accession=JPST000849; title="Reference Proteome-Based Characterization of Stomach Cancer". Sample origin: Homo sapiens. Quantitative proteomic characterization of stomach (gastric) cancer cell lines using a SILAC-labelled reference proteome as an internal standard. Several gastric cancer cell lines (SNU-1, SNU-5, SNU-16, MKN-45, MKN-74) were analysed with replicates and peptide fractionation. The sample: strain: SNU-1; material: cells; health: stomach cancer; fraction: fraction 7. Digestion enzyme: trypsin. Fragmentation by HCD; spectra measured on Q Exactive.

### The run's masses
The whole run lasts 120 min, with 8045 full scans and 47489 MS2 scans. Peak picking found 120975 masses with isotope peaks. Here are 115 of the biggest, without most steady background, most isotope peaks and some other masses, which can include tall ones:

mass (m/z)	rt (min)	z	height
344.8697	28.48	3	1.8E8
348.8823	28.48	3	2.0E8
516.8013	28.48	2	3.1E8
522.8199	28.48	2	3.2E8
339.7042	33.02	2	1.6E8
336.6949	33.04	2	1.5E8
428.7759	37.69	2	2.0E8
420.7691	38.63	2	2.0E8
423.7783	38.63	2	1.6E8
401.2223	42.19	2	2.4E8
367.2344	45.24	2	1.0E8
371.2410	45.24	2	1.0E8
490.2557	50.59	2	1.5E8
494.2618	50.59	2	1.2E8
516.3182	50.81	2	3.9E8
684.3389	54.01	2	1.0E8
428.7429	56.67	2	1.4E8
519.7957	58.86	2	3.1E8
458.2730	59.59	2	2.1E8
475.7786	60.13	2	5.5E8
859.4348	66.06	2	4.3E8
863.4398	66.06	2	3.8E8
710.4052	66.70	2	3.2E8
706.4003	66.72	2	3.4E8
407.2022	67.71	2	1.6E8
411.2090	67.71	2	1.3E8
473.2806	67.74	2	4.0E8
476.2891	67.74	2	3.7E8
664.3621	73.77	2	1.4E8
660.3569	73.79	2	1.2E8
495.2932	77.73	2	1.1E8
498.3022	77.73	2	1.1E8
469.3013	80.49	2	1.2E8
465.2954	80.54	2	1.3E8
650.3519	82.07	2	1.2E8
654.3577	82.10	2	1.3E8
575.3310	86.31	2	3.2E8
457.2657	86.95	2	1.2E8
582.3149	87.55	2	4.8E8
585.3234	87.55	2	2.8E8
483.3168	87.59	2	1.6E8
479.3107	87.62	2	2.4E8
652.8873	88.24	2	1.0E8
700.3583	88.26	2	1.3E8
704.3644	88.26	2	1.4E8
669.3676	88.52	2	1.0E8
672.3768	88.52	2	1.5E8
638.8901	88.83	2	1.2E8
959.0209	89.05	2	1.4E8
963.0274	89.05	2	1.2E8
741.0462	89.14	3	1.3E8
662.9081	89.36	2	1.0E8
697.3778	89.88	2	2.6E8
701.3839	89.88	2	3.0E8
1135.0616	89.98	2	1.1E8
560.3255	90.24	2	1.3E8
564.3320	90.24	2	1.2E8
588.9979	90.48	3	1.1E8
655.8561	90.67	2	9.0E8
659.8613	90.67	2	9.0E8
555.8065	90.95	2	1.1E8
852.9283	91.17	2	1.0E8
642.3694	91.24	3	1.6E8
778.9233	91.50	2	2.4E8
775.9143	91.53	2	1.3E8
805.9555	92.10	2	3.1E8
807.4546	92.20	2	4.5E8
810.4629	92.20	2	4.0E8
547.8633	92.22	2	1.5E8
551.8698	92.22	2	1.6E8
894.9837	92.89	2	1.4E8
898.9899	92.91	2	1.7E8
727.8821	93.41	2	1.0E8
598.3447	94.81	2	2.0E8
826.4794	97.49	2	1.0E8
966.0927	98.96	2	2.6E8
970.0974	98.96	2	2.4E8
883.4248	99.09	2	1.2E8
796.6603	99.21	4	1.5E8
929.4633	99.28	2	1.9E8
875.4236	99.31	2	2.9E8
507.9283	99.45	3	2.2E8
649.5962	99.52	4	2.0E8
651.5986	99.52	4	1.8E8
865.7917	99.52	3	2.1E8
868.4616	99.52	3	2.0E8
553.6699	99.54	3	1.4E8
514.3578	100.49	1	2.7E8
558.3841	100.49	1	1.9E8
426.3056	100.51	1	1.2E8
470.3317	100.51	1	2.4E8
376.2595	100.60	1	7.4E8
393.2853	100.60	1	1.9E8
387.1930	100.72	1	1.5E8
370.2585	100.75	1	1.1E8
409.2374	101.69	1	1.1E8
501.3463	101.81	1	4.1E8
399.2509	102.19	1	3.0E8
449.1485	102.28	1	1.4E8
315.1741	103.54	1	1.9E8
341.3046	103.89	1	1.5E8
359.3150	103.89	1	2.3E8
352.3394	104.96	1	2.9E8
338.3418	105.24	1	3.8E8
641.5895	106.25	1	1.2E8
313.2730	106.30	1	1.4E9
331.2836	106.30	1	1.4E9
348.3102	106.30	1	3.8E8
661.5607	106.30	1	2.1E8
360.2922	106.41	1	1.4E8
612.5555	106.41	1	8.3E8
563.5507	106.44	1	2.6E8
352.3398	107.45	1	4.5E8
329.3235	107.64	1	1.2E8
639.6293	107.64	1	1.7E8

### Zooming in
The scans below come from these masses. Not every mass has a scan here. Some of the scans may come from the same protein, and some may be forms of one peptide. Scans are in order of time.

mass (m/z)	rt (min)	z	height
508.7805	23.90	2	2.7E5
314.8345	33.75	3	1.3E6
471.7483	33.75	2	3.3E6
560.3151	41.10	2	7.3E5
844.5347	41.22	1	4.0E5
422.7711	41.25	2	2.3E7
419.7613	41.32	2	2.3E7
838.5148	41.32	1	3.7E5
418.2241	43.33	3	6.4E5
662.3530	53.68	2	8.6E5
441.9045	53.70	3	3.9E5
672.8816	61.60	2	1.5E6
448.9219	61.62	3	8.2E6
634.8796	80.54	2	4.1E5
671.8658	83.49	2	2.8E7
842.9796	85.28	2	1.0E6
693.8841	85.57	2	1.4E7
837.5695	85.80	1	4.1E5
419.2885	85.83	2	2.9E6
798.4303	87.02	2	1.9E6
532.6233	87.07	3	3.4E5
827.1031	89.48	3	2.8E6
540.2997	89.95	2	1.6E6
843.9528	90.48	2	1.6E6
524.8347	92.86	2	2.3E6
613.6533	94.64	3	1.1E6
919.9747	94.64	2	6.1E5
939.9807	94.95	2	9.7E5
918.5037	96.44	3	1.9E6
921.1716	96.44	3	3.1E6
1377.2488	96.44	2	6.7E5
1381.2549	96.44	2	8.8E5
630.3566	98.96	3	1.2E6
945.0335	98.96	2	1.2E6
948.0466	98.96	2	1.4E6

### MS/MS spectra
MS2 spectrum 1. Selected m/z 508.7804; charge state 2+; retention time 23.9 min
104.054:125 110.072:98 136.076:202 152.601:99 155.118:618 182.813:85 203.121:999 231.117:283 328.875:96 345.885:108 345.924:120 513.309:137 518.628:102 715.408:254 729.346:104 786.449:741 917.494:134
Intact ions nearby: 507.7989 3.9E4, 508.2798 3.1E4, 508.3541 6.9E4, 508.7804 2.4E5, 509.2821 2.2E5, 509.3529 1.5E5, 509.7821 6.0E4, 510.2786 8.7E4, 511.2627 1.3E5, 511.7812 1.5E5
Proposed peptide: VMATTSASLK[+8.0142]
Confidence: high
Peak identities:
104.054 125 immonium M
110.072 98 ?
136.076 202 ?
152.601 99 ?
155.118 618 ?
182.813 85 ?
203.121 999 a2
231.117 283 b2
328.875 96 ?
345.885 108 ?
345.924 120 ?
513.309 137 y5
518.628 102 ?
715.408 254 y7
729.346 104 ?
786.449 741 y8
917.494 134 y9

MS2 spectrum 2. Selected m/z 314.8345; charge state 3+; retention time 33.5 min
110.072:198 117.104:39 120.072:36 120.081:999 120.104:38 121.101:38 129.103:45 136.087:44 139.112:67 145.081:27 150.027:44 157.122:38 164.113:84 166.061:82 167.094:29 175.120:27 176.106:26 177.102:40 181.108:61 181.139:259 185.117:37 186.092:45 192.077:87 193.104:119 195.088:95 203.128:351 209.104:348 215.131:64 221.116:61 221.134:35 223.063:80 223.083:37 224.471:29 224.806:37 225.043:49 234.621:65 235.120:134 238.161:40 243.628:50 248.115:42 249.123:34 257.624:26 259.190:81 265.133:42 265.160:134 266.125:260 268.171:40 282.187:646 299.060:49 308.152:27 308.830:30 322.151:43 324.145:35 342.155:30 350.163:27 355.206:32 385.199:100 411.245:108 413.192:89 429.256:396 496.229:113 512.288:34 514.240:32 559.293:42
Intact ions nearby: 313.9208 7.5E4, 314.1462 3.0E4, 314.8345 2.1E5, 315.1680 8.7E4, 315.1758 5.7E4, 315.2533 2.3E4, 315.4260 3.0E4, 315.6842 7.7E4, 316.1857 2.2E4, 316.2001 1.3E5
Proposed peptide: AHGFTFTR[+6.0201]
Confidence: very high
Peak identities:
110.072 198 immonium H
117.104 39 ?
120.072 36 ?
120.081 999 immonium F
120.104 38 ?
121.101 38 ?
129.103 45 ?
136.087 44 ?
139.112 67 ?
145.081 27 ?
150.027 44 ?
157.122 38 ?
164.113 84 y1-17
166.061 82 ?
167.094 29 internal HG-28
175.120 27 ?
176.106 26 ?
177.102 40 ?
181.108 61 a2
181.139 259 y1
185.117 37 ?
186.092 45 ?
192.077 87 ?
193.104 119 ?
195.088 95 internal HG
203.128 351 ?
209.104 348 b2
215.131 64 y3^2
221.116 61 ?
221.134 35 ?
223.063 80 ?
223.083 37 ?
224.471 29 ?
224.806 37 ?
225.043 49 ?
234.621 65 ?
235.120 134 ?
238.161 40 ?
243.628 50 ?
248.115 42 b3-18
249.123 34 internal FT
257.624 26 b5^2
259.190 81 ?
265.133 42 ?
265.160 134 y2-17
266.125 260 b3
268.171 40 ?
282.187 646 y2
299.060 49 ?
308.152 27 ?
308.830 30 parent-18^3
322.151 43 b6-18^2
324.145 35 ?
342.155 30 internal HGF
350.163 27 ?
355.206 32 ?
385.199 100 a4
411.245 108 y3-18
413.192 89 b4
429.256 396 y3
496.229 113 b5-18
512.288 34 y4-18
514.240 32 b5
559.293 42 ?

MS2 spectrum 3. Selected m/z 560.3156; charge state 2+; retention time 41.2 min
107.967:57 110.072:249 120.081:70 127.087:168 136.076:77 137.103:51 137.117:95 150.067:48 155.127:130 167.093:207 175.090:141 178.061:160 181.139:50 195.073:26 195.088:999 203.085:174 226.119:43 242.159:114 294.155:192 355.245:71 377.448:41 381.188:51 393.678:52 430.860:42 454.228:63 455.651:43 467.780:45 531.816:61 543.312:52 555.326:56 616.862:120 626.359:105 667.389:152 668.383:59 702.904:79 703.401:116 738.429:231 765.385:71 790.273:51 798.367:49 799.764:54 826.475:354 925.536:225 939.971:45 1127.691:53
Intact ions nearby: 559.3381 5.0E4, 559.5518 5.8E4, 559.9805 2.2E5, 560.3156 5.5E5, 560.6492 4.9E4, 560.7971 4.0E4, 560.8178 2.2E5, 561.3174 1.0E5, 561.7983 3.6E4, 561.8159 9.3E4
Proposed peptide: GHVSLAAELSK[+8.0142]
Confidence: very high
Peak identities:
107.967 57 ?
110.072 249 immonium H
120.081 70 ?
127.087 168 ?
136.076 77 ?
137.103 51 ?
137.117 95 y1-18
150.067 48 ?
155.127 130 y1
167.093 207 a2
175.090 141 ?
178.061 160 ?
181.139 50 ?
195.073 26 ?
195.088 999 b2
203.085 174 ?
226.119 43 ?
242.159 114 y2
294.155 192 b3
355.245 71 y3
377.448 41 ?
381.188 51 b4
393.678 52 ?
430.860 42 ?
454.228 63 ?
455.651 43 ?
467.780 45 ?
531.816 61 ?
543.312 52 ?
555.326 56 y5
616.862 120 ?
626.359 105 y6
667.389 152 ?
668.383 59 ?
702.904 79 ?
703.401 116 ?
738.429 231 ?
765.385 71 b8
790.273 51 ?
798.367 49 ?
799.764 54 ?
826.475 354 y8
925.536 225 y9
939.971 45 ?
1127.691 53 ?

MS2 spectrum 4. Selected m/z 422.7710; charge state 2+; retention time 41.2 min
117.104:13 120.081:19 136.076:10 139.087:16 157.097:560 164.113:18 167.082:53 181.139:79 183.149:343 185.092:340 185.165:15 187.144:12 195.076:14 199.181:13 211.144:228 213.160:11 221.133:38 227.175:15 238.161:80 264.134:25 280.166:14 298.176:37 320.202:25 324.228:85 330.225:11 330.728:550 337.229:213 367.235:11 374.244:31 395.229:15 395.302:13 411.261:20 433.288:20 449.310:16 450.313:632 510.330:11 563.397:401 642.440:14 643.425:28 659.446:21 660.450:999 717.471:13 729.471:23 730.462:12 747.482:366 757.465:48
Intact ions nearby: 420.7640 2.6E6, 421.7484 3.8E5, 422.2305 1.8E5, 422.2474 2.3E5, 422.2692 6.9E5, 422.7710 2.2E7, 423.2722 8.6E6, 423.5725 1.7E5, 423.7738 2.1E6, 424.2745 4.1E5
Proposed peptide: PSPVGLLR[+6.0201]
Confidence: very high
Peak identities:
117.104 13 ?
120.081 19 ?
136.076 10 ?
139.087 16 ?
157.097 560 a2
164.113 18 y1-17
167.082 53 b2-18
181.139 79 y1
183.149 343 ?
185.092 340 b2
185.165 15 ?
187.144 12 ?
195.076 14 ?
199.181 13 internal LL-28
211.144 228 ?
213.160 11 ?
221.133 38 ?
227.175 15 internal LL
238.161 80 ?
264.134 25 b3-18
280.166 14 ?
298.176 37 ?
320.202 25 ?
324.228 85 ?
330.225 11 ?
330.728 550 y6^2
337.229 213 ?
367.235 11 internal PVGL
374.244 31 y7^2
395.229 15 ?
395.302 13 ?
411.261 20 ?
433.288 20 ?
449.310 16 ?
450.313 632 ?
510.330 11 ?
563.397 401 y5
642.440 14 ?
643.425 28 y6-17
659.446 21 ?
660.450 999 y6
717.471 13 ?
729.471 23 y7-18
730.462 12 y7-17
747.482 366 y7
757.465 48 ?

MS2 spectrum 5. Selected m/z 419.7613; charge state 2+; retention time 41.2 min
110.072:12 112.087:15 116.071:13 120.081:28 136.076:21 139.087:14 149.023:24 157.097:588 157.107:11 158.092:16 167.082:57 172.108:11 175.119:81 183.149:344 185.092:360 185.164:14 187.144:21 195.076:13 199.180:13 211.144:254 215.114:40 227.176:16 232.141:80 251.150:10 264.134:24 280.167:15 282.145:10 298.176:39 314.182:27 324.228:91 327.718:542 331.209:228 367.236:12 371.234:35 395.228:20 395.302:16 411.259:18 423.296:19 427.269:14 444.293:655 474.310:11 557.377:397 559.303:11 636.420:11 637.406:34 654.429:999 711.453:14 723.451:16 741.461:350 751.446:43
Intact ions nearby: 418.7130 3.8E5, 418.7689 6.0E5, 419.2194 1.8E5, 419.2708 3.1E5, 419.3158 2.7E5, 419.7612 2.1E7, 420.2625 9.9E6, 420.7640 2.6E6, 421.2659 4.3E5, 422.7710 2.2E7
Proposed peptide: PSPLLVGR
Confidence: high
Peak identities:
110.072 12 ?
112.087 15 immonium R-17
116.071 13 ?
120.081 28 ?
136.076 21 ?
139.087 14 ?
149.023 24 ?
157.097 588 a2
157.107 11 y1-18
158.092 16 y1-17
167.082 57 b2-18
172.108 11 ?
175.119 81 y1
183.149 344 internal PL-28
185.092 360 b2
185.164 14 ?
187.144 21 ?
195.076 13 ?
199.180 13 internal LL-28
211.144 254 internal PL
215.114 40 y2-17
227.176 16 internal LL
232.141 80 y2
251.150 10 ?
264.134 24 b3-18
280.167 15 internal SPL-18
282.145 10 b3
298.176 39 internal SPL
314.182 27 y3-17
324.228 91 internal PLL
327.718 542 y6^2
331.209 228 y3
367.236 12 a4
371.234 35 y7^2
395.228 20 b4
395.302 16 ?
411.259 18 internal SPLL
423.296 19 internal PLLV
427.269 14 y4-17
444.293 655 y4
474.310 11 ?
557.377 397 y5
559.303 11 ?
636.420 11 ?
637.406 34 y6-17
654.429 999 y6
711.453 14 ?
723.451 16 y7-18
741.461 350 y7
751.446 43 ?

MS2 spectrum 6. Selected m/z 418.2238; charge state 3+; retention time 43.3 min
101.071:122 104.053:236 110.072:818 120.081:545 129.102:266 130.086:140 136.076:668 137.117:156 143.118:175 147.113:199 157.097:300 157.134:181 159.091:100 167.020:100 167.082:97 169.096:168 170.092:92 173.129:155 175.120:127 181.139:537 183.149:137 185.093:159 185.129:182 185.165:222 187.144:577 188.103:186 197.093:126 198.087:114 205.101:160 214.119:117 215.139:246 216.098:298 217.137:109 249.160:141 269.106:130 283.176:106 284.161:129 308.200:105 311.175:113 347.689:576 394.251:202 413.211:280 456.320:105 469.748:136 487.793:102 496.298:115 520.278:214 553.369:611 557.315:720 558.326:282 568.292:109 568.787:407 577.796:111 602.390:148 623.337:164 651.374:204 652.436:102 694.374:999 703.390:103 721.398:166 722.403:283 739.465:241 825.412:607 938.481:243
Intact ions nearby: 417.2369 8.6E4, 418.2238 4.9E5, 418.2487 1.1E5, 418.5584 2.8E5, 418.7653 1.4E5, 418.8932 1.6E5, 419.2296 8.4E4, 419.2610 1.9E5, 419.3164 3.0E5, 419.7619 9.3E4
Proposed peptide: VNTLMHYNVR[+6.0201]
Confidence: very high
Peak identities:
101.071 122 ?
104.053 236 immonium M
110.072 818 immonium H
120.081 545 ?
129.102 266 ?
130.086 140 ?
136.076 668 immonium Y
137.117 156 ?
143.118 175 ?
147.113 199 ?
157.097 300 ?
157.134 181 ?
159.091 100 ?
167.020 100 ?
167.082 97 ?
169.096 168 ?
170.092 92 ?
173.129 155 ?
175.120 127 ?
181.139 537 y1
183.149 137 ?
185.093 159 ?
185.129 182 ?
185.165 222 ?
187.144 577 internal TL-28
188.103 186 internal NT-28
197.093 126 b2-17
198.087 114 internal NT-18
205.101 160 ?
214.119 117 b2
215.139 246 internal TL
216.098 298 internal NT
217.137 109 ?
249.160 141 ?
269.106 130 internal MH
283.176 106 ?
284.161 129 ?
308.200 105 ?
311.175 113 ?
347.689 576 y5^2
394.251 202 y3
413.211 280 y6^2
456.320 105 ?
469.748 136 y7^2
487.793 102 ?
496.298 115 ?
520.278 214 y8^2
553.369 611 ?
557.315 720 y4
558.326 282 ?
568.292 109 y9-18^2
568.787 407 y9-17^2
577.796 111 ?
602.390 148 ?
623.337 164 ?
651.374 204 ?
652.436 102 ?
694.374 999 y5
703.390 103 ?
721.398 166 ?
722.403 283 ?
739.465 241 ?
825.412 607 y6
938.481 243 ?

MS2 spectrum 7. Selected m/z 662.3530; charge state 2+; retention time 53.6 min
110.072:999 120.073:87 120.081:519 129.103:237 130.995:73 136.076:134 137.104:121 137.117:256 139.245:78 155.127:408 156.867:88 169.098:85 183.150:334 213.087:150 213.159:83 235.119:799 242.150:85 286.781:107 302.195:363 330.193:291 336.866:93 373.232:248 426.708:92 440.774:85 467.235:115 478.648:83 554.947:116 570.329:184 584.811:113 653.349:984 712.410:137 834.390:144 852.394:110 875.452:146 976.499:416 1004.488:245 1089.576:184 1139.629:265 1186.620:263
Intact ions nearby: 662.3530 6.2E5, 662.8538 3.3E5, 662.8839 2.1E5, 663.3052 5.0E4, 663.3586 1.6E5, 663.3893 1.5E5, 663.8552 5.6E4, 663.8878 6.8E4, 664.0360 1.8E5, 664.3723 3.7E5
Proposed peptide: HPLTGGGMTVAFK[+8.0142]
Confidence: very high
Peak identities:
110.072 999 immonium H
120.073 87 ?
120.081 519 immonium F
129.103 237 ?
130.995 73 ?
136.076 134 ?
137.104 121 ?
137.117 256 y1-18
139.245 78 ?
155.127 408 y1
156.867 88 ?
169.098 85 ?
183.150 334 ?
213.087 150 ?
213.159 83 ?
235.119 799 b2
242.150 85 ?
286.781 107 ?
302.195 363 y2
330.193 291 b3-18
336.866 93 ?
373.232 248 y3
426.708 92 b9^2
440.774 85 ?
467.235 115 b10-18^2
478.648 83 ?
554.947 116 ?
570.329 184 ?
584.811 113 y12-18^2
653.349 984 parent-18^2
712.410 137 ?
834.390 144 b9-18
852.394 110 b9
875.452 146 y9
976.499 416 y10
1004.488 245 b11-18
1089.576 184 y11
1139.629 265 ?
1186.620 263 y12

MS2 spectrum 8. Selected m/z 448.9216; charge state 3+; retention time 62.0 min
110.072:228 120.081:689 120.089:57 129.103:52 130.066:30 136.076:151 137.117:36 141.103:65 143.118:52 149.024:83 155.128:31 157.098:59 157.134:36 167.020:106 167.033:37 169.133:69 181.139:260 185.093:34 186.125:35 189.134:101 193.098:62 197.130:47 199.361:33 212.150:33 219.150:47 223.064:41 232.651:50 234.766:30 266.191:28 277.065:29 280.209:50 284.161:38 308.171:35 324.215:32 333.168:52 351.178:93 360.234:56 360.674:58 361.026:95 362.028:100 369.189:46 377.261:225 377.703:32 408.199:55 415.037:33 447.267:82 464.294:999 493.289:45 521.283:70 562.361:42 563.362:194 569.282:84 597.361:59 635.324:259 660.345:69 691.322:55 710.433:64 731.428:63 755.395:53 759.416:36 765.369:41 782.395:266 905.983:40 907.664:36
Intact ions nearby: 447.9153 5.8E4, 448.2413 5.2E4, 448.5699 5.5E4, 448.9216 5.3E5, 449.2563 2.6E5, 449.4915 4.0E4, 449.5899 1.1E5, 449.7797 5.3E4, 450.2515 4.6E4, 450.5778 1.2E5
Proposed peptide: NVHGINFVSPVR[+6.0201]
Confidence: very high
Peak identities:
110.072 228 immonium H
120.081 689 immonium F
120.089 57 ?
129.103 52 ?
130.066 30 ?
136.076 151 ?
137.117 36 ?
141.103 65 ?
143.118 52 ?
149.024 83 ?
155.128 31 ?
157.098 59 internal SP-28
157.134 36 ?
167.020 106 ?
167.033 37 ?
169.133 69 internal PV-28
181.139 260 y1
185.093 34 internal SP
186.125 35 a2
189.134 101 y3^2
193.098 62 ?
197.130 47 internal PV
199.361 33 ?
212.150 33 ?
219.150 47 ?
223.064 41 ?
232.651 50 y4^2
234.766 30 ?
266.191 28 ?
277.065 29 ?
280.209 50 y2
284.161 38 internal VSP
308.171 35 internal HGI
324.215 32 ?
333.168 52 b3-18
351.178 93 b3
360.234 56 y3-17
360.674 58 ?
361.026 95 ?
362.028 100 ?
369.189 46 ?
377.261 225 y3
377.703 32 ?
408.199 55 b4
415.037 33 ?
447.267 82 y4-17
464.294 999 y4
493.289 45 a5
521.283 70 b5
562.361 42 ?
563.362 194 y5
569.282 84 ?
597.361 59 ?
635.324 259 b6
660.345 69 ?
691.322 55 ?
710.433 64 y6
731.428 63 ?
755.395 53 ?
759.416 36 ?
765.369 41 b7-17
782.395 266 b7
905.983 40 ?
907.664 36 ?

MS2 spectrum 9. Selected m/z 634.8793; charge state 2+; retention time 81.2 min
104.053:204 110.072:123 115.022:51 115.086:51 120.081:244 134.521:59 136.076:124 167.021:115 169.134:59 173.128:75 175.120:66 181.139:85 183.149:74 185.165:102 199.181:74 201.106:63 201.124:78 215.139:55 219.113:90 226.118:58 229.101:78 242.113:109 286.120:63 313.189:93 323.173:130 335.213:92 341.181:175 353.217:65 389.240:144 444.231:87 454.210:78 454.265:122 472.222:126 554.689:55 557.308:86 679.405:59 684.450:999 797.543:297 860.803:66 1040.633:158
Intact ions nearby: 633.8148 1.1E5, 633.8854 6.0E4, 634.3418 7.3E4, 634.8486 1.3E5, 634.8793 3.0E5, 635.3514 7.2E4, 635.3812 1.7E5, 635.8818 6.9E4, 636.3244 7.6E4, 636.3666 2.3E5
Proposed peptide: MPGSVIPPPLVR[+6.0201]
Confidence: moderate
Peak identities:
104.053 204 immonium M
110.072 123 ?
115.022 51 ?
115.086 51 ?
120.081 244 ?
134.521 59 ?
136.076 124 ?
167.021 115 ?
169.134 59 ?
173.128 75 ?
175.120 66 ?
181.139 85 y1
183.149 74 ?
185.165 102 ?
199.181 74 ?
201.106 63 a2
201.124 78 ?
215.139 55 ?
219.113 90 ?
226.118 58 ?
229.101 78 b2
242.113 109 internal PGS
286.120 63 b3
313.189 93 ?
323.173 130 ?
335.213 92 ?
341.181 175 internal PGSV
353.217 65 ?
389.240 144 ?
444.231 87 a5
454.210 78 b5-18
454.265 122 internal PGSVI
472.222 126 b5
554.689 55 ?
557.308 86 ?
679.405 59 ?
684.450 999 y6
797.543 297 ?
860.803 66 ?
1040.633 158 ?

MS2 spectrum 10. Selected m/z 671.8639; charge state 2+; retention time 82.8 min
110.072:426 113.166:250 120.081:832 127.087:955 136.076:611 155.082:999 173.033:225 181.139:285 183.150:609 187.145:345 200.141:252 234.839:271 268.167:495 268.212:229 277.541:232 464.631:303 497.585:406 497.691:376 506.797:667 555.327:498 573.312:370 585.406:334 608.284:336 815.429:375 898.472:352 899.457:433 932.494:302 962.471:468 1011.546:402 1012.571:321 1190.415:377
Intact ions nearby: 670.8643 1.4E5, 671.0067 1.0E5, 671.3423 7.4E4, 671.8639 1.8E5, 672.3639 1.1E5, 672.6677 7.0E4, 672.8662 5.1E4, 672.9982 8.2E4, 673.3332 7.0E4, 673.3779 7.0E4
Proposed peptide: GPILM[+15.9949]ELQTYR[+6.0201]
Confidence: very high
Peak identities:
110.072 426 ?
113.166 250 ?
120.081 832 ?
127.087 955 a2
136.076 611 immonium Y
155.082 999 b2
173.033 225 ?
181.139 285 y1
183.150 609 ?
187.145 345 ?
200.141 252 ?
234.839 271 ?
268.167 495 b3
268.212 229 ?
277.541 232 ?
464.631 303 ?
497.585 406 ?
497.691 376 ?
506.797 667 ?
555.327 498 ?
573.312 370 y4
585.406 334 ?
608.284 336 ?
815.429 375 y6
898.472 352 b8
899.457 433 ?
932.494 302 ?
962.471 468 y7
1011.546 402 ?
1012.571 321 ?
1190.415 377 ?

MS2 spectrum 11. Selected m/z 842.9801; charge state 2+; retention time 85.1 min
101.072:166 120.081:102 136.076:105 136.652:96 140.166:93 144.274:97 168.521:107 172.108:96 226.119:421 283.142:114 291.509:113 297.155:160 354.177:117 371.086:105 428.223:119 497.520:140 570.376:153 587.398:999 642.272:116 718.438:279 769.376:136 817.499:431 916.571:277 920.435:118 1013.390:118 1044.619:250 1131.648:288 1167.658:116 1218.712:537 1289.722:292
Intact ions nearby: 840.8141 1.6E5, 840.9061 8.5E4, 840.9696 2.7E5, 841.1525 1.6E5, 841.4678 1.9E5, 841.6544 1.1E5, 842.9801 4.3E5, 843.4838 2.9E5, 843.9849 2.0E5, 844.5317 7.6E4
Proposed peptide: LGPQASSQVVMPPLVR[+6.0201]
Confidence: very high
Peak identities:
101.072 166 immonium Q
120.081 102 ?
136.076 105 ?
136.652 96 ?
140.166 93 ?
144.274 97 ?
168.521 107 ?
172.108 96 ?
226.119 421 ?
283.142 114 ?
291.509 113 ?
297.155 160 internal PQA
354.177 117 internal GPQA
371.086 105 ?
428.223 119 ?
497.520 140 ?
570.376 153 y5-17
587.398 999 y5
642.272 116 ?
718.438 279 y6
769.376 136 b8
817.499 431 y7
916.571 277 y8
920.435 118 ?
1013.390 118 ?
1044.619 250 y9
1131.648 288 y10
1167.658 116 ?
1218.712 537 y11
1289.722 292 y12

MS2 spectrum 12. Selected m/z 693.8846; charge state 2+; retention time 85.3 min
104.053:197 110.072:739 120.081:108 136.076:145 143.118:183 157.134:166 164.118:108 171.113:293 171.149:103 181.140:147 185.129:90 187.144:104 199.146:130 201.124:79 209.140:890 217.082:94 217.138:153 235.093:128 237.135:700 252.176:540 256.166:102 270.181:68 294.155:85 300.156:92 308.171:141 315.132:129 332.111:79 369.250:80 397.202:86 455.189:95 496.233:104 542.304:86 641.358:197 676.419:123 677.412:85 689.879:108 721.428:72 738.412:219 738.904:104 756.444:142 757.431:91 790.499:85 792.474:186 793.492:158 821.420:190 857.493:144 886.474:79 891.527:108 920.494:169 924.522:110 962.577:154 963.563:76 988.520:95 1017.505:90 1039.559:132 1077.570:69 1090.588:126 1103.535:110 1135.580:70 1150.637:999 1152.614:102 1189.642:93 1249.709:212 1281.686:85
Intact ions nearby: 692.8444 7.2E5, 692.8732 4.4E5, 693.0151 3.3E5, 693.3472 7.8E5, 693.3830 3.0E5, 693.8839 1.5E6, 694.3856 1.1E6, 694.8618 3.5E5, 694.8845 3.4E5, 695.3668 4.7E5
Proposed peptide: HVGMAVAGLLADAR[+6.0201]
Confidence: very high
Peak identities:
104.053 197 immonium M
110.072 739 immonium H
120.081 108 ?
136.076 145 ?
143.118 183 internal AV-28
157.134 166 internal LA-28
164.118 108 ?
171.113 293 internal AV
171.149 103 ?
181.140 147 y1
185.129 90 internal LA
187.144 104 ?
199.146 130 ?
201.124 79 ?
209.140 890 a2
217.082 94 ?
217.138 153 ?
235.093 128 ?
237.135 700 b2
252.176 540 y2
256.166 102 ?
270.181 68 ?
294.155 85 b3
300.156 92 internal LAD
308.171 141 ?
315.132 129 ?
332.111 79 ?
369.250 80 ?
397.202 86 ?
455.189 95 ?
496.233 104 b5
542.304 86 ?
641.358 197 ?
676.419 123 ?
677.412 85 ?
689.879 108 ?
721.428 72 y7
738.412 219 ?
738.904 104 ?
756.444 142 ?
757.431 91 ?
790.499 85 ?
792.474 186 y8
793.492 158 ?
821.420 190 ?
857.493 144 ?
886.474 79 ?
891.527 108 y9
920.494 169 ?
924.522 110 ?
962.577 154 y10
963.563 76 ?
988.520 95 ?
1017.505 90 ?
1039.559 132 ?
1077.570 69 ?
1090.588 126 ?
1103.535 110 ?
1135.580 70 b12
1150.637 999 y12
1152.614 102 ?
1189.642 93 ?
1249.709 212 y13
1281.686 85 ?

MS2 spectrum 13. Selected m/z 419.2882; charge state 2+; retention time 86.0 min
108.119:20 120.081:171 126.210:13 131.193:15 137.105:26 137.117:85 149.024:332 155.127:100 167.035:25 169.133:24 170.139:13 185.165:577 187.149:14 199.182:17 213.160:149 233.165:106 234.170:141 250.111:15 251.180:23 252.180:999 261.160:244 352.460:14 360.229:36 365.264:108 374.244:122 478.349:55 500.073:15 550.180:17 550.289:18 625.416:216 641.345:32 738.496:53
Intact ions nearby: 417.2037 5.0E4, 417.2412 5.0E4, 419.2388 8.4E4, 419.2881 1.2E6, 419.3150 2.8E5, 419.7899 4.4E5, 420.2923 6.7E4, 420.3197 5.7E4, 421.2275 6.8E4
Proposed peptide: VLFLIPK[+8.0142]
Confidence: very high
Peak identities:
108.119 20 ?
120.081 171 immonium F
126.210 13 ?
131.193 15 ?
137.105 26 ?
137.117 85 y1-18
149.024 332 ?
155.127 100 y1
167.035 25 ?
169.133 24 ?
170.139 13 ?
185.165 577 a2
187.149 14 ?
199.182 17 ?
213.160 149 b2
233.165 106 internal LF-28
234.170 141 y2-18
250.111 15 ?
251.180 23 ?
252.180 999 y2
261.160 244 internal LF
352.460 14 ?
360.229 36 b3
365.264 108 y3
374.244 122 internal LFL
478.349 55 y4
500.073 15 ?
550.180 17 ?
550.289 18 ?
625.416 216 y5
641.345 32 ?
738.496 53 y6

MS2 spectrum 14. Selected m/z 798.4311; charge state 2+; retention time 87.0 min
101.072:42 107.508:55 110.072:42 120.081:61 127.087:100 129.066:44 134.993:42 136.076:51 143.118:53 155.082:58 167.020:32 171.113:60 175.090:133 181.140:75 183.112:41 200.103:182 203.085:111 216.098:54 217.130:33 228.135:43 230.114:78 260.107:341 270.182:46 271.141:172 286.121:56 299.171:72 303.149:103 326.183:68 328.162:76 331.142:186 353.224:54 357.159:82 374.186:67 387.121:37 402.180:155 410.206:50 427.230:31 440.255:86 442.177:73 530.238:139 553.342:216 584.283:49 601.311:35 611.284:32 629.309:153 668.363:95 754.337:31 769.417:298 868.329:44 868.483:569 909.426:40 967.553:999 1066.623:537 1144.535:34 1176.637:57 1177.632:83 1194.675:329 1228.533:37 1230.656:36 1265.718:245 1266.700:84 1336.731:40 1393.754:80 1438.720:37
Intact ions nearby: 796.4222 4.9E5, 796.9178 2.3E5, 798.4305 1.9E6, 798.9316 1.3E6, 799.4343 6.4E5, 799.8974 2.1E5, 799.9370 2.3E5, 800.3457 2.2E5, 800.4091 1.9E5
Proposed peptide: AMGAAQVVVTDLSATR[+6.0201]
Confidence: very high
Peak identities:
101.072 42 immonium Q
107.508 55 ?
110.072 42 ?
120.081 61 ?
127.087 100 ?
129.066 44 internal GA
134.993 42 ?
136.076 51 ?
143.118 53 ?
155.082 58 ?
167.020 32 ?
171.113 60 ?
175.090 133 a2
181.140 75 y1
183.112 41 ?
200.103 182 internal AQ
203.085 111 b2
216.098 54 ?
217.130 33 ?
228.135 43 internal QV
230.114 78 ?
260.107 341 b3
270.182 46 ?
271.141 172 internal AAQ
286.121 56 ?
299.171 72 internal AQV
303.149 103 a4
326.183 68 ?
328.162 76 internal GAAQ
331.142 186 b4
353.224 54 y3
357.159 82 ?
374.186 67 a5
387.121 37 ?
402.180 155 b5
410.206 50 ?
427.230 31 ?
440.255 86 y4
442.177 73 ?
530.238 139 b6
553.342 216 y5
584.283 49 ?
601.311 35 a7
611.284 32 ?
629.309 153 b7
668.363 95 y6
754.337 31 ?
769.417 298 y7
868.329 44 ?
868.483 569 y8
909.426 40 ?
967.553 999 y9
1066.623 537 y10
1144.535 34 ?
1176.637 57 ?
1177.632 83 ?
1194.675 329 y11
1228.533 37 ?
1230.656 36 ?
1265.718 245 y12
1266.700 84 ?
1336.731 40 ?
1393.754 80 ?
1438.720 37 ?

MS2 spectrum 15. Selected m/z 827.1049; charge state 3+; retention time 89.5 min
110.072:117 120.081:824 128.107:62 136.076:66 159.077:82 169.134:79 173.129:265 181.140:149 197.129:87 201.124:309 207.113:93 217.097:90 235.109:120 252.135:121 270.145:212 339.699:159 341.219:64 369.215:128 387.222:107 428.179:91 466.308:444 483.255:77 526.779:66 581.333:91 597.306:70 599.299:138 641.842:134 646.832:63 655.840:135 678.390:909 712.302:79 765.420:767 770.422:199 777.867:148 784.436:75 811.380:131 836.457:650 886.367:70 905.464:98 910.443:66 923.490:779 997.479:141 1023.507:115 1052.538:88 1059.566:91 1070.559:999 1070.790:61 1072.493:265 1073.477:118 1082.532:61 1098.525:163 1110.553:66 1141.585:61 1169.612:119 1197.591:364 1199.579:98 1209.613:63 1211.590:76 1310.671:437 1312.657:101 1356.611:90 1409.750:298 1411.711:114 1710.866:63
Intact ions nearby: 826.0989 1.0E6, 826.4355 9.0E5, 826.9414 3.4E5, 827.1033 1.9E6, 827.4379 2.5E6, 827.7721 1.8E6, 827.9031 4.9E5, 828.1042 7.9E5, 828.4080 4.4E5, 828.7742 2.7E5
Proposed peptide: VTSVVFHPSQDLVFSASPDATIR[+6.0201]
Confidence: very high
Peak identities:
110.072 117 immonium H
120.081 824 immonium F
128.107 62 ?
136.076 66 ?
159.077 82 internal SA
169.134 79 ?
173.129 265 a2
181.140 149 y1
197.129 87 ?
201.124 309 b2
207.113 93 internal FS-28
217.097 90 internal FS-18
235.109 120 internal FS
252.135 121 ?
270.145 212 b3-18
339.699 159 y6^2
341.219 64 ?
369.215 128 b4-18
387.222 107 b4
428.179 91 internal PSQD
466.308 444 y4
483.255 77 ?
526.779 66 y10-18^2
581.333 91 y5
597.306 70 ?
599.299 138 b11^2
641.842 134 ?
646.832 63 b12-18^2
655.840 135 b12^2
678.390 909 y6
712.302 79 ?
765.420 767 y7
770.422 199 b7
777.867 148 ?
784.436 75 ?
811.380 131 ?
836.457 650 y8
886.367 70 ?
905.464 98 ?
910.443 66 ?
923.490 779 y9
997.479 141 ?
1023.507 115 ?
1052.538 88 y10-18
1059.566 91 ?
1070.559 999 y10
1070.790 61 ?
1072.493 265 ?
1073.477 118 ?
1082.532 61 ?
1098.525 163 ?
1110.553 66 ?
1141.585 61 b22-17^2
1169.612 119 ?
1197.591 364 b11
1199.579 98 ?
1209.613 63 ?
1211.590 76 ?
1310.671 437 b12
1312.657 101 ?
1356.611 90 ?
1409.750 298 b13
1411.711 114 ?
1710.866 63 ?

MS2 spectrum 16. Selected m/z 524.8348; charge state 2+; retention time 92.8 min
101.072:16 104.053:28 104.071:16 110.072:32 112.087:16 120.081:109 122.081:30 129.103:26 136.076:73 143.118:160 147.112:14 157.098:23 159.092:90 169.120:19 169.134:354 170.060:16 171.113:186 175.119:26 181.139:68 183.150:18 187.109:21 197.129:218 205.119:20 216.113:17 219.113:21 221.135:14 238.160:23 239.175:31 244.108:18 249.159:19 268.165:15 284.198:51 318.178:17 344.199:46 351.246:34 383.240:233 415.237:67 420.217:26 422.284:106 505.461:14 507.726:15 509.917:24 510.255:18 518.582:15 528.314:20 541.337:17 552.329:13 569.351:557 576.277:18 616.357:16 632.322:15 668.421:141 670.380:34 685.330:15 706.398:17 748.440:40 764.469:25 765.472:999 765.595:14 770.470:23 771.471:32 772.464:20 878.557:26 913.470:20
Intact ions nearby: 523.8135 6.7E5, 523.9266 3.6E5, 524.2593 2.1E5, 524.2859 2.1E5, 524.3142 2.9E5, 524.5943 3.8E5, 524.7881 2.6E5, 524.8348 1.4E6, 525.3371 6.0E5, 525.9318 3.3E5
Proposed peptide: GLIPVFALGR[+6.0201]
Confidence: very high
Peak identities:
101.072 16 ?
104.053 28 ?
104.071 16 ?
110.072 32 ?
112.087 16 ?
120.081 109 immonium F
122.081 30 ?
129.103 26 ?
136.076 73 ?
143.118 160 a2
147.112 14 ?
157.098 23 ?
159.092 90 ?
169.120 19 ?
169.134 354 internal PV-28
170.060 16 ?
171.113 186 b2
175.119 26 ?
181.139 68 y1
183.150 18 ?
187.109 21 ?
197.129 218 internal PV
205.119 20 ?
216.113 17 ?
219.113 21 internal FA
221.135 14 y2-17
238.160 23 y2
239.175 31 ?
244.108 18 ?
249.159 19 ?
268.165 15 ?
284.198 51 b3
318.178 17 ?
344.199 46 internal PVF
351.246 34 y3
383.240 233 y7^2
415.237 67 internal PVFA
420.217 26 ?
422.284 106 y4
505.461 14 ?
507.726 15 ?
509.917 24 ?
510.255 18 ?
518.582 15 ?
528.314 20 ?
541.337 17 ?
552.329 13 y5-17
569.351 557 y5
576.277 18 ?
616.357 16 ?
632.322 15 ?
668.421 141 y6
670.380 34 ?
685.330 15 ?
706.398 17 ?
748.440 40 y7-17
764.469 25 ?
765.472 999 y7
765.595 14 ?
770.470 23 ?
771.471 32 ?
772.464 20 ?
878.557 26 y8
913.470 20 ?

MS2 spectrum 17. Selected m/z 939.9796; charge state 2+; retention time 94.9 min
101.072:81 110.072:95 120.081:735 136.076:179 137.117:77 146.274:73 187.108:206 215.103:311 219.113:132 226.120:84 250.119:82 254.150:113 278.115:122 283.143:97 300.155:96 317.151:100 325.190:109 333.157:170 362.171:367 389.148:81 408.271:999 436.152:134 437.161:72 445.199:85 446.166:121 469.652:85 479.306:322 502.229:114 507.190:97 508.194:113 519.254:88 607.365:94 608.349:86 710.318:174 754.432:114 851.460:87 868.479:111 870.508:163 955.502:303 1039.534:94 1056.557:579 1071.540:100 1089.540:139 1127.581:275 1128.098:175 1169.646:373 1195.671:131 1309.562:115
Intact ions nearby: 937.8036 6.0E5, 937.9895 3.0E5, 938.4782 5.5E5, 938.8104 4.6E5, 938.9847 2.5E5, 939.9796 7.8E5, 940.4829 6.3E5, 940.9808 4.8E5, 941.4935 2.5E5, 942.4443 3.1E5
Proposed peptide: DVFANYLTSNFQAPGVK[+8.0142]
Confidence: very high
Peak identities:
101.072 81 immonium Q
110.072 95 ?
120.081 735 immonium F
136.076 179 immonium Y
137.117 77 y1-18
146.274 73 ?
187.108 206 a2
215.103 311 b2
219.113 132 internal FA
226.120 84 internal APG
250.119 82 internal NY-28
254.150 113 internal PGV
278.115 122 internal NY
283.143 97 ?
300.155 96 ?
317.151 100 ?
325.190 109 internal APGV
333.157 170 internal FAN
362.171 367 b3
389.148 81 ?
408.271 999 y4
436.152 134 ?
437.161 72 ?
445.199 85 ?
446.166 121 ?
469.652 85 ?
479.306 322 y5
502.229 114 ?
507.190 97 ?
508.194 113 ?
519.254 88 ?
607.365 94 y6
608.349 86 ?
710.318 174 b6
754.432 114 y7
851.460 87 y8-17
868.479 111 y8
870.508 163 ?
955.502 303 y9
1039.534 94 y10-17
1056.557 579 y10
1071.540 100 ?
1089.540 139 ?
1127.581 275 ?
1128.098 175 ?
1169.646 373 y11
1195.671 131 ?
1309.562 115 ?

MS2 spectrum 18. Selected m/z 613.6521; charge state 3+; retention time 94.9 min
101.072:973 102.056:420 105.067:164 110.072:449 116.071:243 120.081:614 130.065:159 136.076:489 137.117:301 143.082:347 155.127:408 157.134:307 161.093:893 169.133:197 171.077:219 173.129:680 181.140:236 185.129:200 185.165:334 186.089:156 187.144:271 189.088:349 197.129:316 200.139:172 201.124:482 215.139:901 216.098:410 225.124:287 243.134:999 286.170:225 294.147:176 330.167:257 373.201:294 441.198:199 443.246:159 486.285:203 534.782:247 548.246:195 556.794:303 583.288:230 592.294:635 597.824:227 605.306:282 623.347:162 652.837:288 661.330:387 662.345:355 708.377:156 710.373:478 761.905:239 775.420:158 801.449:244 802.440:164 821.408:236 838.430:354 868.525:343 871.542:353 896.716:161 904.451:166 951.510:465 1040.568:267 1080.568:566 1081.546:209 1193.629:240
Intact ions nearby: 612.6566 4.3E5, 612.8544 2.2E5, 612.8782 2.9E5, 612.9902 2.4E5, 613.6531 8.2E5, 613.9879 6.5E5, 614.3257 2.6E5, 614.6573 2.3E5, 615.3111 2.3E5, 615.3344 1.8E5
Proposed peptide: TSQSLEIELQSHLSMK[+8.0142]
Confidence: very high
Peak identities:
101.072 973 immonium Q
102.056 420 immonium E
105.067 164 ?
110.072 449 immonium H
116.071 243 ?
120.081 614 ?
130.065 159 ?
136.076 489 ?
137.117 301 y1-18
143.082 347 ?
155.127 408 y1
157.134 307 ?
161.093 893 a2
169.133 197 ?
171.077 219 b2-18
173.129 680 ?
181.140 236 ?
185.129 200 ?
185.165 334 ?
186.089 156 ?
187.144 271 ?
189.088 349 b2
197.129 316 ?
200.139 172 ?
201.124 482 ?
215.139 901 ?
216.098 410 ?
225.124 287 ?
243.134 999 ?
286.170 225 y2
294.147 176 ?
330.167 257 internal SLE
373.201 294 y3
441.198 199 ?
443.246 159 ?
486.285 203 y4
534.782 247 ?
548.246 195 ?
556.794 303 ?
583.288 230 ?
592.294 635 ?
597.824 227 ?
605.306 282 ?
623.347 162 y5
652.837 288 y11-18^2
661.330 387 ?
662.345 355 ?
708.377 156 ?
710.373 478 y6
761.905 239 y13^2
775.420 158 ?
801.449 244 ?
802.440 164 ?
821.408 236 y7-17
838.430 354 y7
868.525 343 ?
871.542 353 ?
896.716 161 ?
904.451 166 ?
951.510 465 y8
1040.568 267 ?
1080.568 566 y9
1081.546 209 ?
1193.629 240 y10

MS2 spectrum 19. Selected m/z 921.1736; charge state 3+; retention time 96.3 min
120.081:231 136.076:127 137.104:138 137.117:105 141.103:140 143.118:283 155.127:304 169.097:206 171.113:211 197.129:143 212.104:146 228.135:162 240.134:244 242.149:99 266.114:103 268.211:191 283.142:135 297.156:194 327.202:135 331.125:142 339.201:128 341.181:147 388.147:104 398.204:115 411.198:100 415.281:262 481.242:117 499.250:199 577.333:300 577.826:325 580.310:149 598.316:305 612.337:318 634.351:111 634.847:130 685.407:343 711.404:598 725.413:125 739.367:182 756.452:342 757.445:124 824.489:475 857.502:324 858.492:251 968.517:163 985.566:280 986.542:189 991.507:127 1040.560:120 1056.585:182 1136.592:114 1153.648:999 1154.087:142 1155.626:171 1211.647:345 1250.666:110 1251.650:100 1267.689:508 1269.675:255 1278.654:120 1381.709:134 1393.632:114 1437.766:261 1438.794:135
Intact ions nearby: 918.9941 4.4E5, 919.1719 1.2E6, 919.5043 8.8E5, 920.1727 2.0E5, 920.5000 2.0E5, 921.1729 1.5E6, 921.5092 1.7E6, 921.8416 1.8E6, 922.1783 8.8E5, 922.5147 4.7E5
Proposed peptide: VPAATSAIITNDGIGINPAQTAGNVFLK[+8.0142]
Confidence: very high
Peak identities:
120.081 231 immonium F
136.076 127 ?
137.104 138 ?
137.117 105 y1-18
141.103 140 internal PA-28
143.118 283 internal GI-28
155.127 304 y1
169.097 206 internal PA
171.113 211 internal GI
197.129 143 b2
212.104 146 internal NP
228.135 162 internal IN
240.134 244 internal PAA
242.149 99 ?
266.114 103 ?
268.211 191 y2
283.142 135 internal NPA
297.156 194 internal PAQ
327.202 135 ?
331.125 142 internal TND
339.201 128 b4
341.181 147 internal PAAT
388.147 104 internal TNDG
398.204 115 internal PAQT
411.198 100 internal NPAQ
415.281 262 y3
481.242 117 ?
499.250 199 internal PAATSA
577.333 300 y11^2
577.826 325 ?
580.310 149 b7-18
598.316 305 b7
612.337 318 ?
634.351 111 y12^2
634.847 130 y12^2 isotope
685.407 343 y6
711.404 598 b8
725.413 125 ?
739.367 182 ?
756.452 342 y7
757.445 124 ?
824.489 475 b9
857.502 324 y8
858.492 251 ?
968.517 163 y9-17
985.566 280 y9
986.542 189 ?
991.507 127 ?
1040.560 120 ?
1056.585 182 y10
1136.592 114 b12-18
1153.648 999 y11
1154.087 142 ?
1155.626 171 ?
1211.647 345 b13
1250.666 110 y12-17
1251.650 100 ?
1267.689 508 y12
1269.675 255 ?
1278.654 120 ?
1381.709 134 b15
1393.632 114 ?
1437.766 261 y14
1438.794 135 ?

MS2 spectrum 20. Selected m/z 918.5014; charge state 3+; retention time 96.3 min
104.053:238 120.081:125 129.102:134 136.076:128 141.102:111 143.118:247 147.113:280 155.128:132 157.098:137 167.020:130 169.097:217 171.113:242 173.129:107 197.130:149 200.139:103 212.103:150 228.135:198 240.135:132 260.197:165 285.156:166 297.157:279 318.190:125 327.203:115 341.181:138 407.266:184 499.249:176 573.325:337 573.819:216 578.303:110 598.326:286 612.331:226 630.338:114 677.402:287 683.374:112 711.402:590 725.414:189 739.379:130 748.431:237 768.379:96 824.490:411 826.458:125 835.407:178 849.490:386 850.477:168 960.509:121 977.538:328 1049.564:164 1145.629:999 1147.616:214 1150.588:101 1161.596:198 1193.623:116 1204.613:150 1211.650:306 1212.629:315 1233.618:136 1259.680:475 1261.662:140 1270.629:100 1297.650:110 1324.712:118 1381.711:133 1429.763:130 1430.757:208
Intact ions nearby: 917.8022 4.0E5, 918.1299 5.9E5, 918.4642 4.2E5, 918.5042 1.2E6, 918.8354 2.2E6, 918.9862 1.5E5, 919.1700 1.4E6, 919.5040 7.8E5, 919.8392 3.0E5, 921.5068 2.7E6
Compared with scan 19, the neutral mass is about 8.02 Da lighter. Shared peaks include that scan's b2, b7, b8, b9, b13 and b15. Shifted by that mass: that scan's y1 to 147.113, y2 to 260.197, y3 to 407.266, y6 to 677.402, y7 to 748.431.
Proposed peptide: VPAATSAIITNDGIGINPAQTAGNVFLK
Confidence: very high
Peak identities:
104.053 238 ?
120.081 125 immonium F
129.102 134 y1-18
136.076 128 ?
141.102 111 internal PA-28
143.118 247 internal GI-28
147.113 280 y1
155.128 132 ?
157.098 137 ?
167.020 130 ?
169.097 217 internal PA
171.113 242 internal GI
173.129 107 ?
197.130 149 b2
200.139 103 internal IN-28
212.103 150 internal NP
228.135 198 internal IN
240.135 132 internal PAA
260.197 165 y2
285.156 166 internal GIN
297.157 279 internal PAQ
318.190 125 ?
327.203 115 ?
341.181 138 internal PAAT
407.266 184 y3
499.249 176 internal PAATSA
573.325 337 y11^2
573.819 216 ?
578.303 110 ?
598.326 286 b7
612.331 226 ?
630.338 114 y12^2
677.402 287 y6
683.374 112 ?
711.402 590 b8
725.414 189 ?
739.379 130 ?
748.431 237 y7
768.379 96 ?
824.490 411 b9
826.458 125 ?
835.407 178 ?
849.490 386 y8
850.477 168 ?
960.509 121 y9-17
977.538 328 y9
1049.564 164 ?
1145.629 999 y11
1147.616 214 ?
1150.588 101 ?
1161.596 198 ?
1193.623 116 b13-18
1204.613 150 ?
1211.650 306 b13
1212.629 315 ?
1233.618 136 ?
1259.680 475 y12
1261.662 140 ?
1270.629 100 ?
1297.650 110 ?
1324.712 118 b14
1381.711 133 b15
1429.763 130 y14
1430.757 208 y14 isotope

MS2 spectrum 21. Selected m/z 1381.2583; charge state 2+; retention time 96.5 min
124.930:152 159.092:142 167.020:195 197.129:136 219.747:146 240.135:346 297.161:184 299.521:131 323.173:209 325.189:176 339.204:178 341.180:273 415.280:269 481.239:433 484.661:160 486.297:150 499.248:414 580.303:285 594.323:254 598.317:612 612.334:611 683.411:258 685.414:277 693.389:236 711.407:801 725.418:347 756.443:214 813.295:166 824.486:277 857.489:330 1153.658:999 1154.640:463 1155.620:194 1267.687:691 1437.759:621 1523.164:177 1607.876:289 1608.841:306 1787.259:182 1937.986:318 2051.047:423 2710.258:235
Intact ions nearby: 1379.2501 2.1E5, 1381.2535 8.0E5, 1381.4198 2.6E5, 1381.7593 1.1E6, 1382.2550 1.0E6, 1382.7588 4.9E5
Same neutral mass as scan 19, in a different charge state and at about the same time. Recurring here: that scan's b8, b9, y3, y6, y7, y8, y11 and y12.
Proposed peptide: VPAATSAIITNDGIGINPAQTAGNVFLK[+8.0142]
Confidence: high
Peak identities:
124.930 152 ?
159.092 142 ?
167.020 195 ?
197.129 136 b2
219.747 146 ?
240.135 346 internal PAA
297.161 184 ?
299.521 131 ?
323.173 209 ?
325.189 176 internal INP
339.204 178 b4
341.180 273 internal PAAT
415.280 269 y3
481.239 433 ?
484.661 160 ?
486.297 150 ?
499.248 414 internal PAATSA
580.303 285 b7-18
594.323 254 ?
598.317 612 b7
612.334 611 ?
683.411 258 a8
685.414 277 y6
693.389 236 b8-18
711.407 801 b8
725.418 347 ?
756.443 214 y7
813.295 166 ?
824.486 277 b9
857.489 330 y8
1153.658 999 y11
1154.640 463 ?
1155.620 194 ?
1267.687 691 y12
1437.759 621 ?
1523.164 177 ?
1607.876 289 y16
1608.841 306 b17
1787.259 182 ?
1937.986 318 y19
2051.047 423 ?
2710.258 235 ?

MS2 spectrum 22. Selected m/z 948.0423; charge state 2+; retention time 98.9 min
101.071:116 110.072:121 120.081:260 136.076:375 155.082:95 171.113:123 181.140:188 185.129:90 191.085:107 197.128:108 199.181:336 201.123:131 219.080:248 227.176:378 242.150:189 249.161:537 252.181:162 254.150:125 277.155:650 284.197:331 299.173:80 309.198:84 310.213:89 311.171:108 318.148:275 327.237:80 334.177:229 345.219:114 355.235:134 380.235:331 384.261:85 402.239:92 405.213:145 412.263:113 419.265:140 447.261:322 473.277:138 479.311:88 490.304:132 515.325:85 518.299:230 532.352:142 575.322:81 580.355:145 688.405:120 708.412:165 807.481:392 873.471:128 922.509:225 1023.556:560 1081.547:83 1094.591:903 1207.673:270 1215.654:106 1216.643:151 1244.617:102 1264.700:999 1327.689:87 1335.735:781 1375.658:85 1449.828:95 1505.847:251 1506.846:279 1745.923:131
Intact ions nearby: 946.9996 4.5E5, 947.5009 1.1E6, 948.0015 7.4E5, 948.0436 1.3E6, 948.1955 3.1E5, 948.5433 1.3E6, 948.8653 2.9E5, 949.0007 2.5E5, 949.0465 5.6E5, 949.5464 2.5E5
Proposed peptide: LYIGLAGLATDVQTVAQR[+6.0201]
Confidence: very high
Peak identities:
101.071 116 immonium Q
110.072 121 ?
120.081 260 ?
136.076 375 immonium Y
155.082 95 ?
171.113 123 internal IG
181.140 188 y1
185.129 90 internal LA
191.085 107 ?
197.128 108 ?
199.181 336 ?
201.123 131 internal TV
219.080 248 ?
227.176 378 ?
242.150 189 internal GLA
249.161 537 a2
252.181 162 ?
254.150 125 ?
277.155 650 b2
284.197 331 internal IGL
299.173 80 internal VAQ
309.198 84 y2
310.213 89 ?
311.171 108 ?
318.148 275 ?
327.237 80 ?
334.177 229 internal YIG
345.219 114 ?
355.235 134 internal IGLA
380.235 331 y3
384.261 85 ?
402.239 92 ?
405.213 145 ?
412.263 113 ?
419.265 140 a4
447.261 322 b4
473.277 138 ?
479.311 88 ?
490.304 132 ?
515.325 85 ?
518.299 230 ?
532.352 142 ?
575.322 81 ?
580.355 145 y5
688.405 120 b7
708.412 165 y6
807.481 392 y7
873.471 128 ?
922.509 225 y8
1023.556 560 y9
1081.547 83 ?
1094.591 903 y10
1207.673 270 y11
1215.654 106 ?
1216.643 151 ?
1244.617 102 ?
1264.700 999 y12
1327.689 87 ?
1335.735 781 y13
1375.658 85 ?
1449.828 95 ?
1505.847 251 y15
1506.846 279 y15 isotope
1745.923 131 ?

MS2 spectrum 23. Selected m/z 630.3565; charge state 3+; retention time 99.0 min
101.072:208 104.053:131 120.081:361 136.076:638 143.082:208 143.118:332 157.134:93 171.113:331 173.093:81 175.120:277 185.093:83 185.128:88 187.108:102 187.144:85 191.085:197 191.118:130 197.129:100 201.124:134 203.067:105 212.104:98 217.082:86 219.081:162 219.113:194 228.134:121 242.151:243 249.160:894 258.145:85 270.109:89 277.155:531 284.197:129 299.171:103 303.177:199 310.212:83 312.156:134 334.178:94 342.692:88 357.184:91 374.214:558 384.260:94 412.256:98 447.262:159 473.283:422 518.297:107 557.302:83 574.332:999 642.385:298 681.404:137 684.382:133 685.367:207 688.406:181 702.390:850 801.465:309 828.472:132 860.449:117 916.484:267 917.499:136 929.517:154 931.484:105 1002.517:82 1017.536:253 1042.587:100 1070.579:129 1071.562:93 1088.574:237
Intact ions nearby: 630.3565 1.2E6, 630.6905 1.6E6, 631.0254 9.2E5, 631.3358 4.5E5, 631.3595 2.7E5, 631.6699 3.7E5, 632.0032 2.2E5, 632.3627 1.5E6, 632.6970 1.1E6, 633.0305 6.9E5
Against scan 22, the neutral mass is about 6.02 Da lighter. The peaks in common include scan 22's b2, b4 and b7. Shifted by that mass: that scan's y1 to 175.120, y2 to 303.177, y3 to 374.214, y5 to 574.332, y6 to 702.390.
Proposed peptide: LYIGLAGLATDVQTVAQR
Confidence: very high
Peak identities:
101.072 208 immonium Q
104.053 131 ?
120.081 361 ?
136.076 638 immonium Y
143.082 208 ?
143.118 332 internal IG-28
157.134 93 internal LA-28
171.113 331 internal IG
173.093 81 internal AT
175.120 277 y1
185.093 83 ?
185.128 88 internal LA
187.108 102 ?
187.144 85 ?
191.085 197 ?
191.118 130 ?
197.129 100 ?
201.124 134 internal TV
203.067 105 ?
212.104 98 ?
217.082 86 internal TD
219.081 162 ?
219.113 194 ?
228.134 121 internal VQ
242.151 243 internal GLA
249.160 894 a2
258.145 85 ?
270.109 89 ?
277.155 531 b2
284.197 129 internal IGL
299.171 103 internal VAQ
303.177 199 y2
310.212 83 ?
312.156 134 ?
334.178 94 internal YIG
342.692 88 y6-18^2
357.184 91 y3-17
374.214 558 y3
384.260 94 ?
412.256 98 ?
447.262 159 b4
473.283 422 y4
518.297 107 ?
557.302 83 y5-17
574.332 999 y5
642.385 298 ?
681.404 137 ?
684.382 133 y6-18
685.367 207 y6-17
688.406 181 b7
702.390 850 y6
801.465 309 y7
828.472 132 ?
860.449 117 ?
916.484 267 y8
917.499 136 ?
929.517 154 ?
931.484 105 ?
1002.517 82 ?
1017.536 253 y9
1042.587 100 ?
1070.579 129 b11-18
1071.562 93 ?
1088.574 237 y10

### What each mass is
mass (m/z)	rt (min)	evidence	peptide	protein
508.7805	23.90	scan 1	VMATTSASLK[+8.0142]	CLIP1
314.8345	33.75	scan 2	AHGFTFTR[+6.0201]	PDHA1
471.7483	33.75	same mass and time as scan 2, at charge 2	AHGFTFTR[+6.0201]	PDHA1
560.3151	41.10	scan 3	GHVSLAAELSK[+8.0142]	RANBP2
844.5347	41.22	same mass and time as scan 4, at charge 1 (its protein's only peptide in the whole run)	PSPVGLLR[+6.0201]	SSUH2 (rests on one peptide)
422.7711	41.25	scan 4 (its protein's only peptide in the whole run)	PSPVGLLR[+6.0201]	SSUH2 (rests on one peptide)
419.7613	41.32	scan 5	PSPLLVGR	-
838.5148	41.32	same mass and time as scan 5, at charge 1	PSPLLVGR	-
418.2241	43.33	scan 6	VNTLMHYNVR[+6.0201]	PLXNB2
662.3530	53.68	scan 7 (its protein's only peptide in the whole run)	HPLTGGGMTVAFK[+8.0142]	SQLE (rests on one peptide)
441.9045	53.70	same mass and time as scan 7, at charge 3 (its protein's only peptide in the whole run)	HPLTGGGMTVAFK[+8.0142]	SQLE (rests on one peptide)
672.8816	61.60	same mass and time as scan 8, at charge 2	NVHGINFVSPVR[+6.0201]	CTSC
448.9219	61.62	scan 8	NVHGINFVSPVR[+6.0201]	CTSC
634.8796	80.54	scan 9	MPGSVIPPPLVR[+6.0201] (uncertain)	GATAD2A, if the peptide is right
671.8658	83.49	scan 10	GPILM[+15.9949]ELQTYR[+6.0201]	PDHA1 (or a close relative)
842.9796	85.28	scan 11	LGPQASSQVVMPPLVR[+6.0201]	GATAD2A
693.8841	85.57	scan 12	HVGMAVAGLLADAR[+6.0201]	PSMA3
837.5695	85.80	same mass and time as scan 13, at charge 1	VLFLIPK[+8.0142]	STK24 (or a close relative)
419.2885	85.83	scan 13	VLFLIPK[+8.0142]	STK24 (or a close relative)
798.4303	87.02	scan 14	AMGAAQVVVTDLSATR[+6.0201]	SORD
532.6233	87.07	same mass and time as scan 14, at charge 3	AMGAAQVVVTDLSATR[+6.0201]	SORD
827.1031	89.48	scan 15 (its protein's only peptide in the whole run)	VTSVVFHPSQDLVFSASPDATIR[+6.0201]	PRPF19 (rests on one peptide)
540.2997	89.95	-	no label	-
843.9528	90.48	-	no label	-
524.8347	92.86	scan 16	GLIPVFALGR[+6.0201]	CPSF3
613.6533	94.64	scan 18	TSQSLEIELQSHLSMK[+8.0142]	KRT20 (or a close relative)
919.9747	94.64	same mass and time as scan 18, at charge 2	TSQSLEIELQSHLSMK[+8.0142]	KRT20 (or a close relative)
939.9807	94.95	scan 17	DVFANYLTSNFQAPGVK[+8.0142]	ZCCHC8
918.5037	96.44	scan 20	VPAATSAIITNDGIGINPAQTAGNVFLK	UFM1
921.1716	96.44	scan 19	VPAATSAIITNDGIGINPAQTAGNVFLK[+8.0142]	UFM1
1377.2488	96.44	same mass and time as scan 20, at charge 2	VPAATSAIITNDGIGINPAQTAGNVFLK	UFM1
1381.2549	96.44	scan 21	VPAATSAIITNDGIGINPAQTAGNVFLK[+8.0142]	UFM1
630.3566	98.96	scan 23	LYIGLAGLATDVQTVAQR	PSMB3
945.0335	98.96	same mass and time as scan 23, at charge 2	LYIGLAGLATDVQTVAQR	PSMB3
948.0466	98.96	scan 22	LYIGLAGLATDVQTVAQR[+6.0201]	PSMB3

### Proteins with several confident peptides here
- Scans 2 and 10: 2 peptides of Pyruvate dehydrogenase E1 component subunit alpha, somatic form, mitochondrial (PDHA1, P08559). These scans cover residues 120-127 and 278-288 of its 390 residues. 1 of the peptides could also come from a close relative.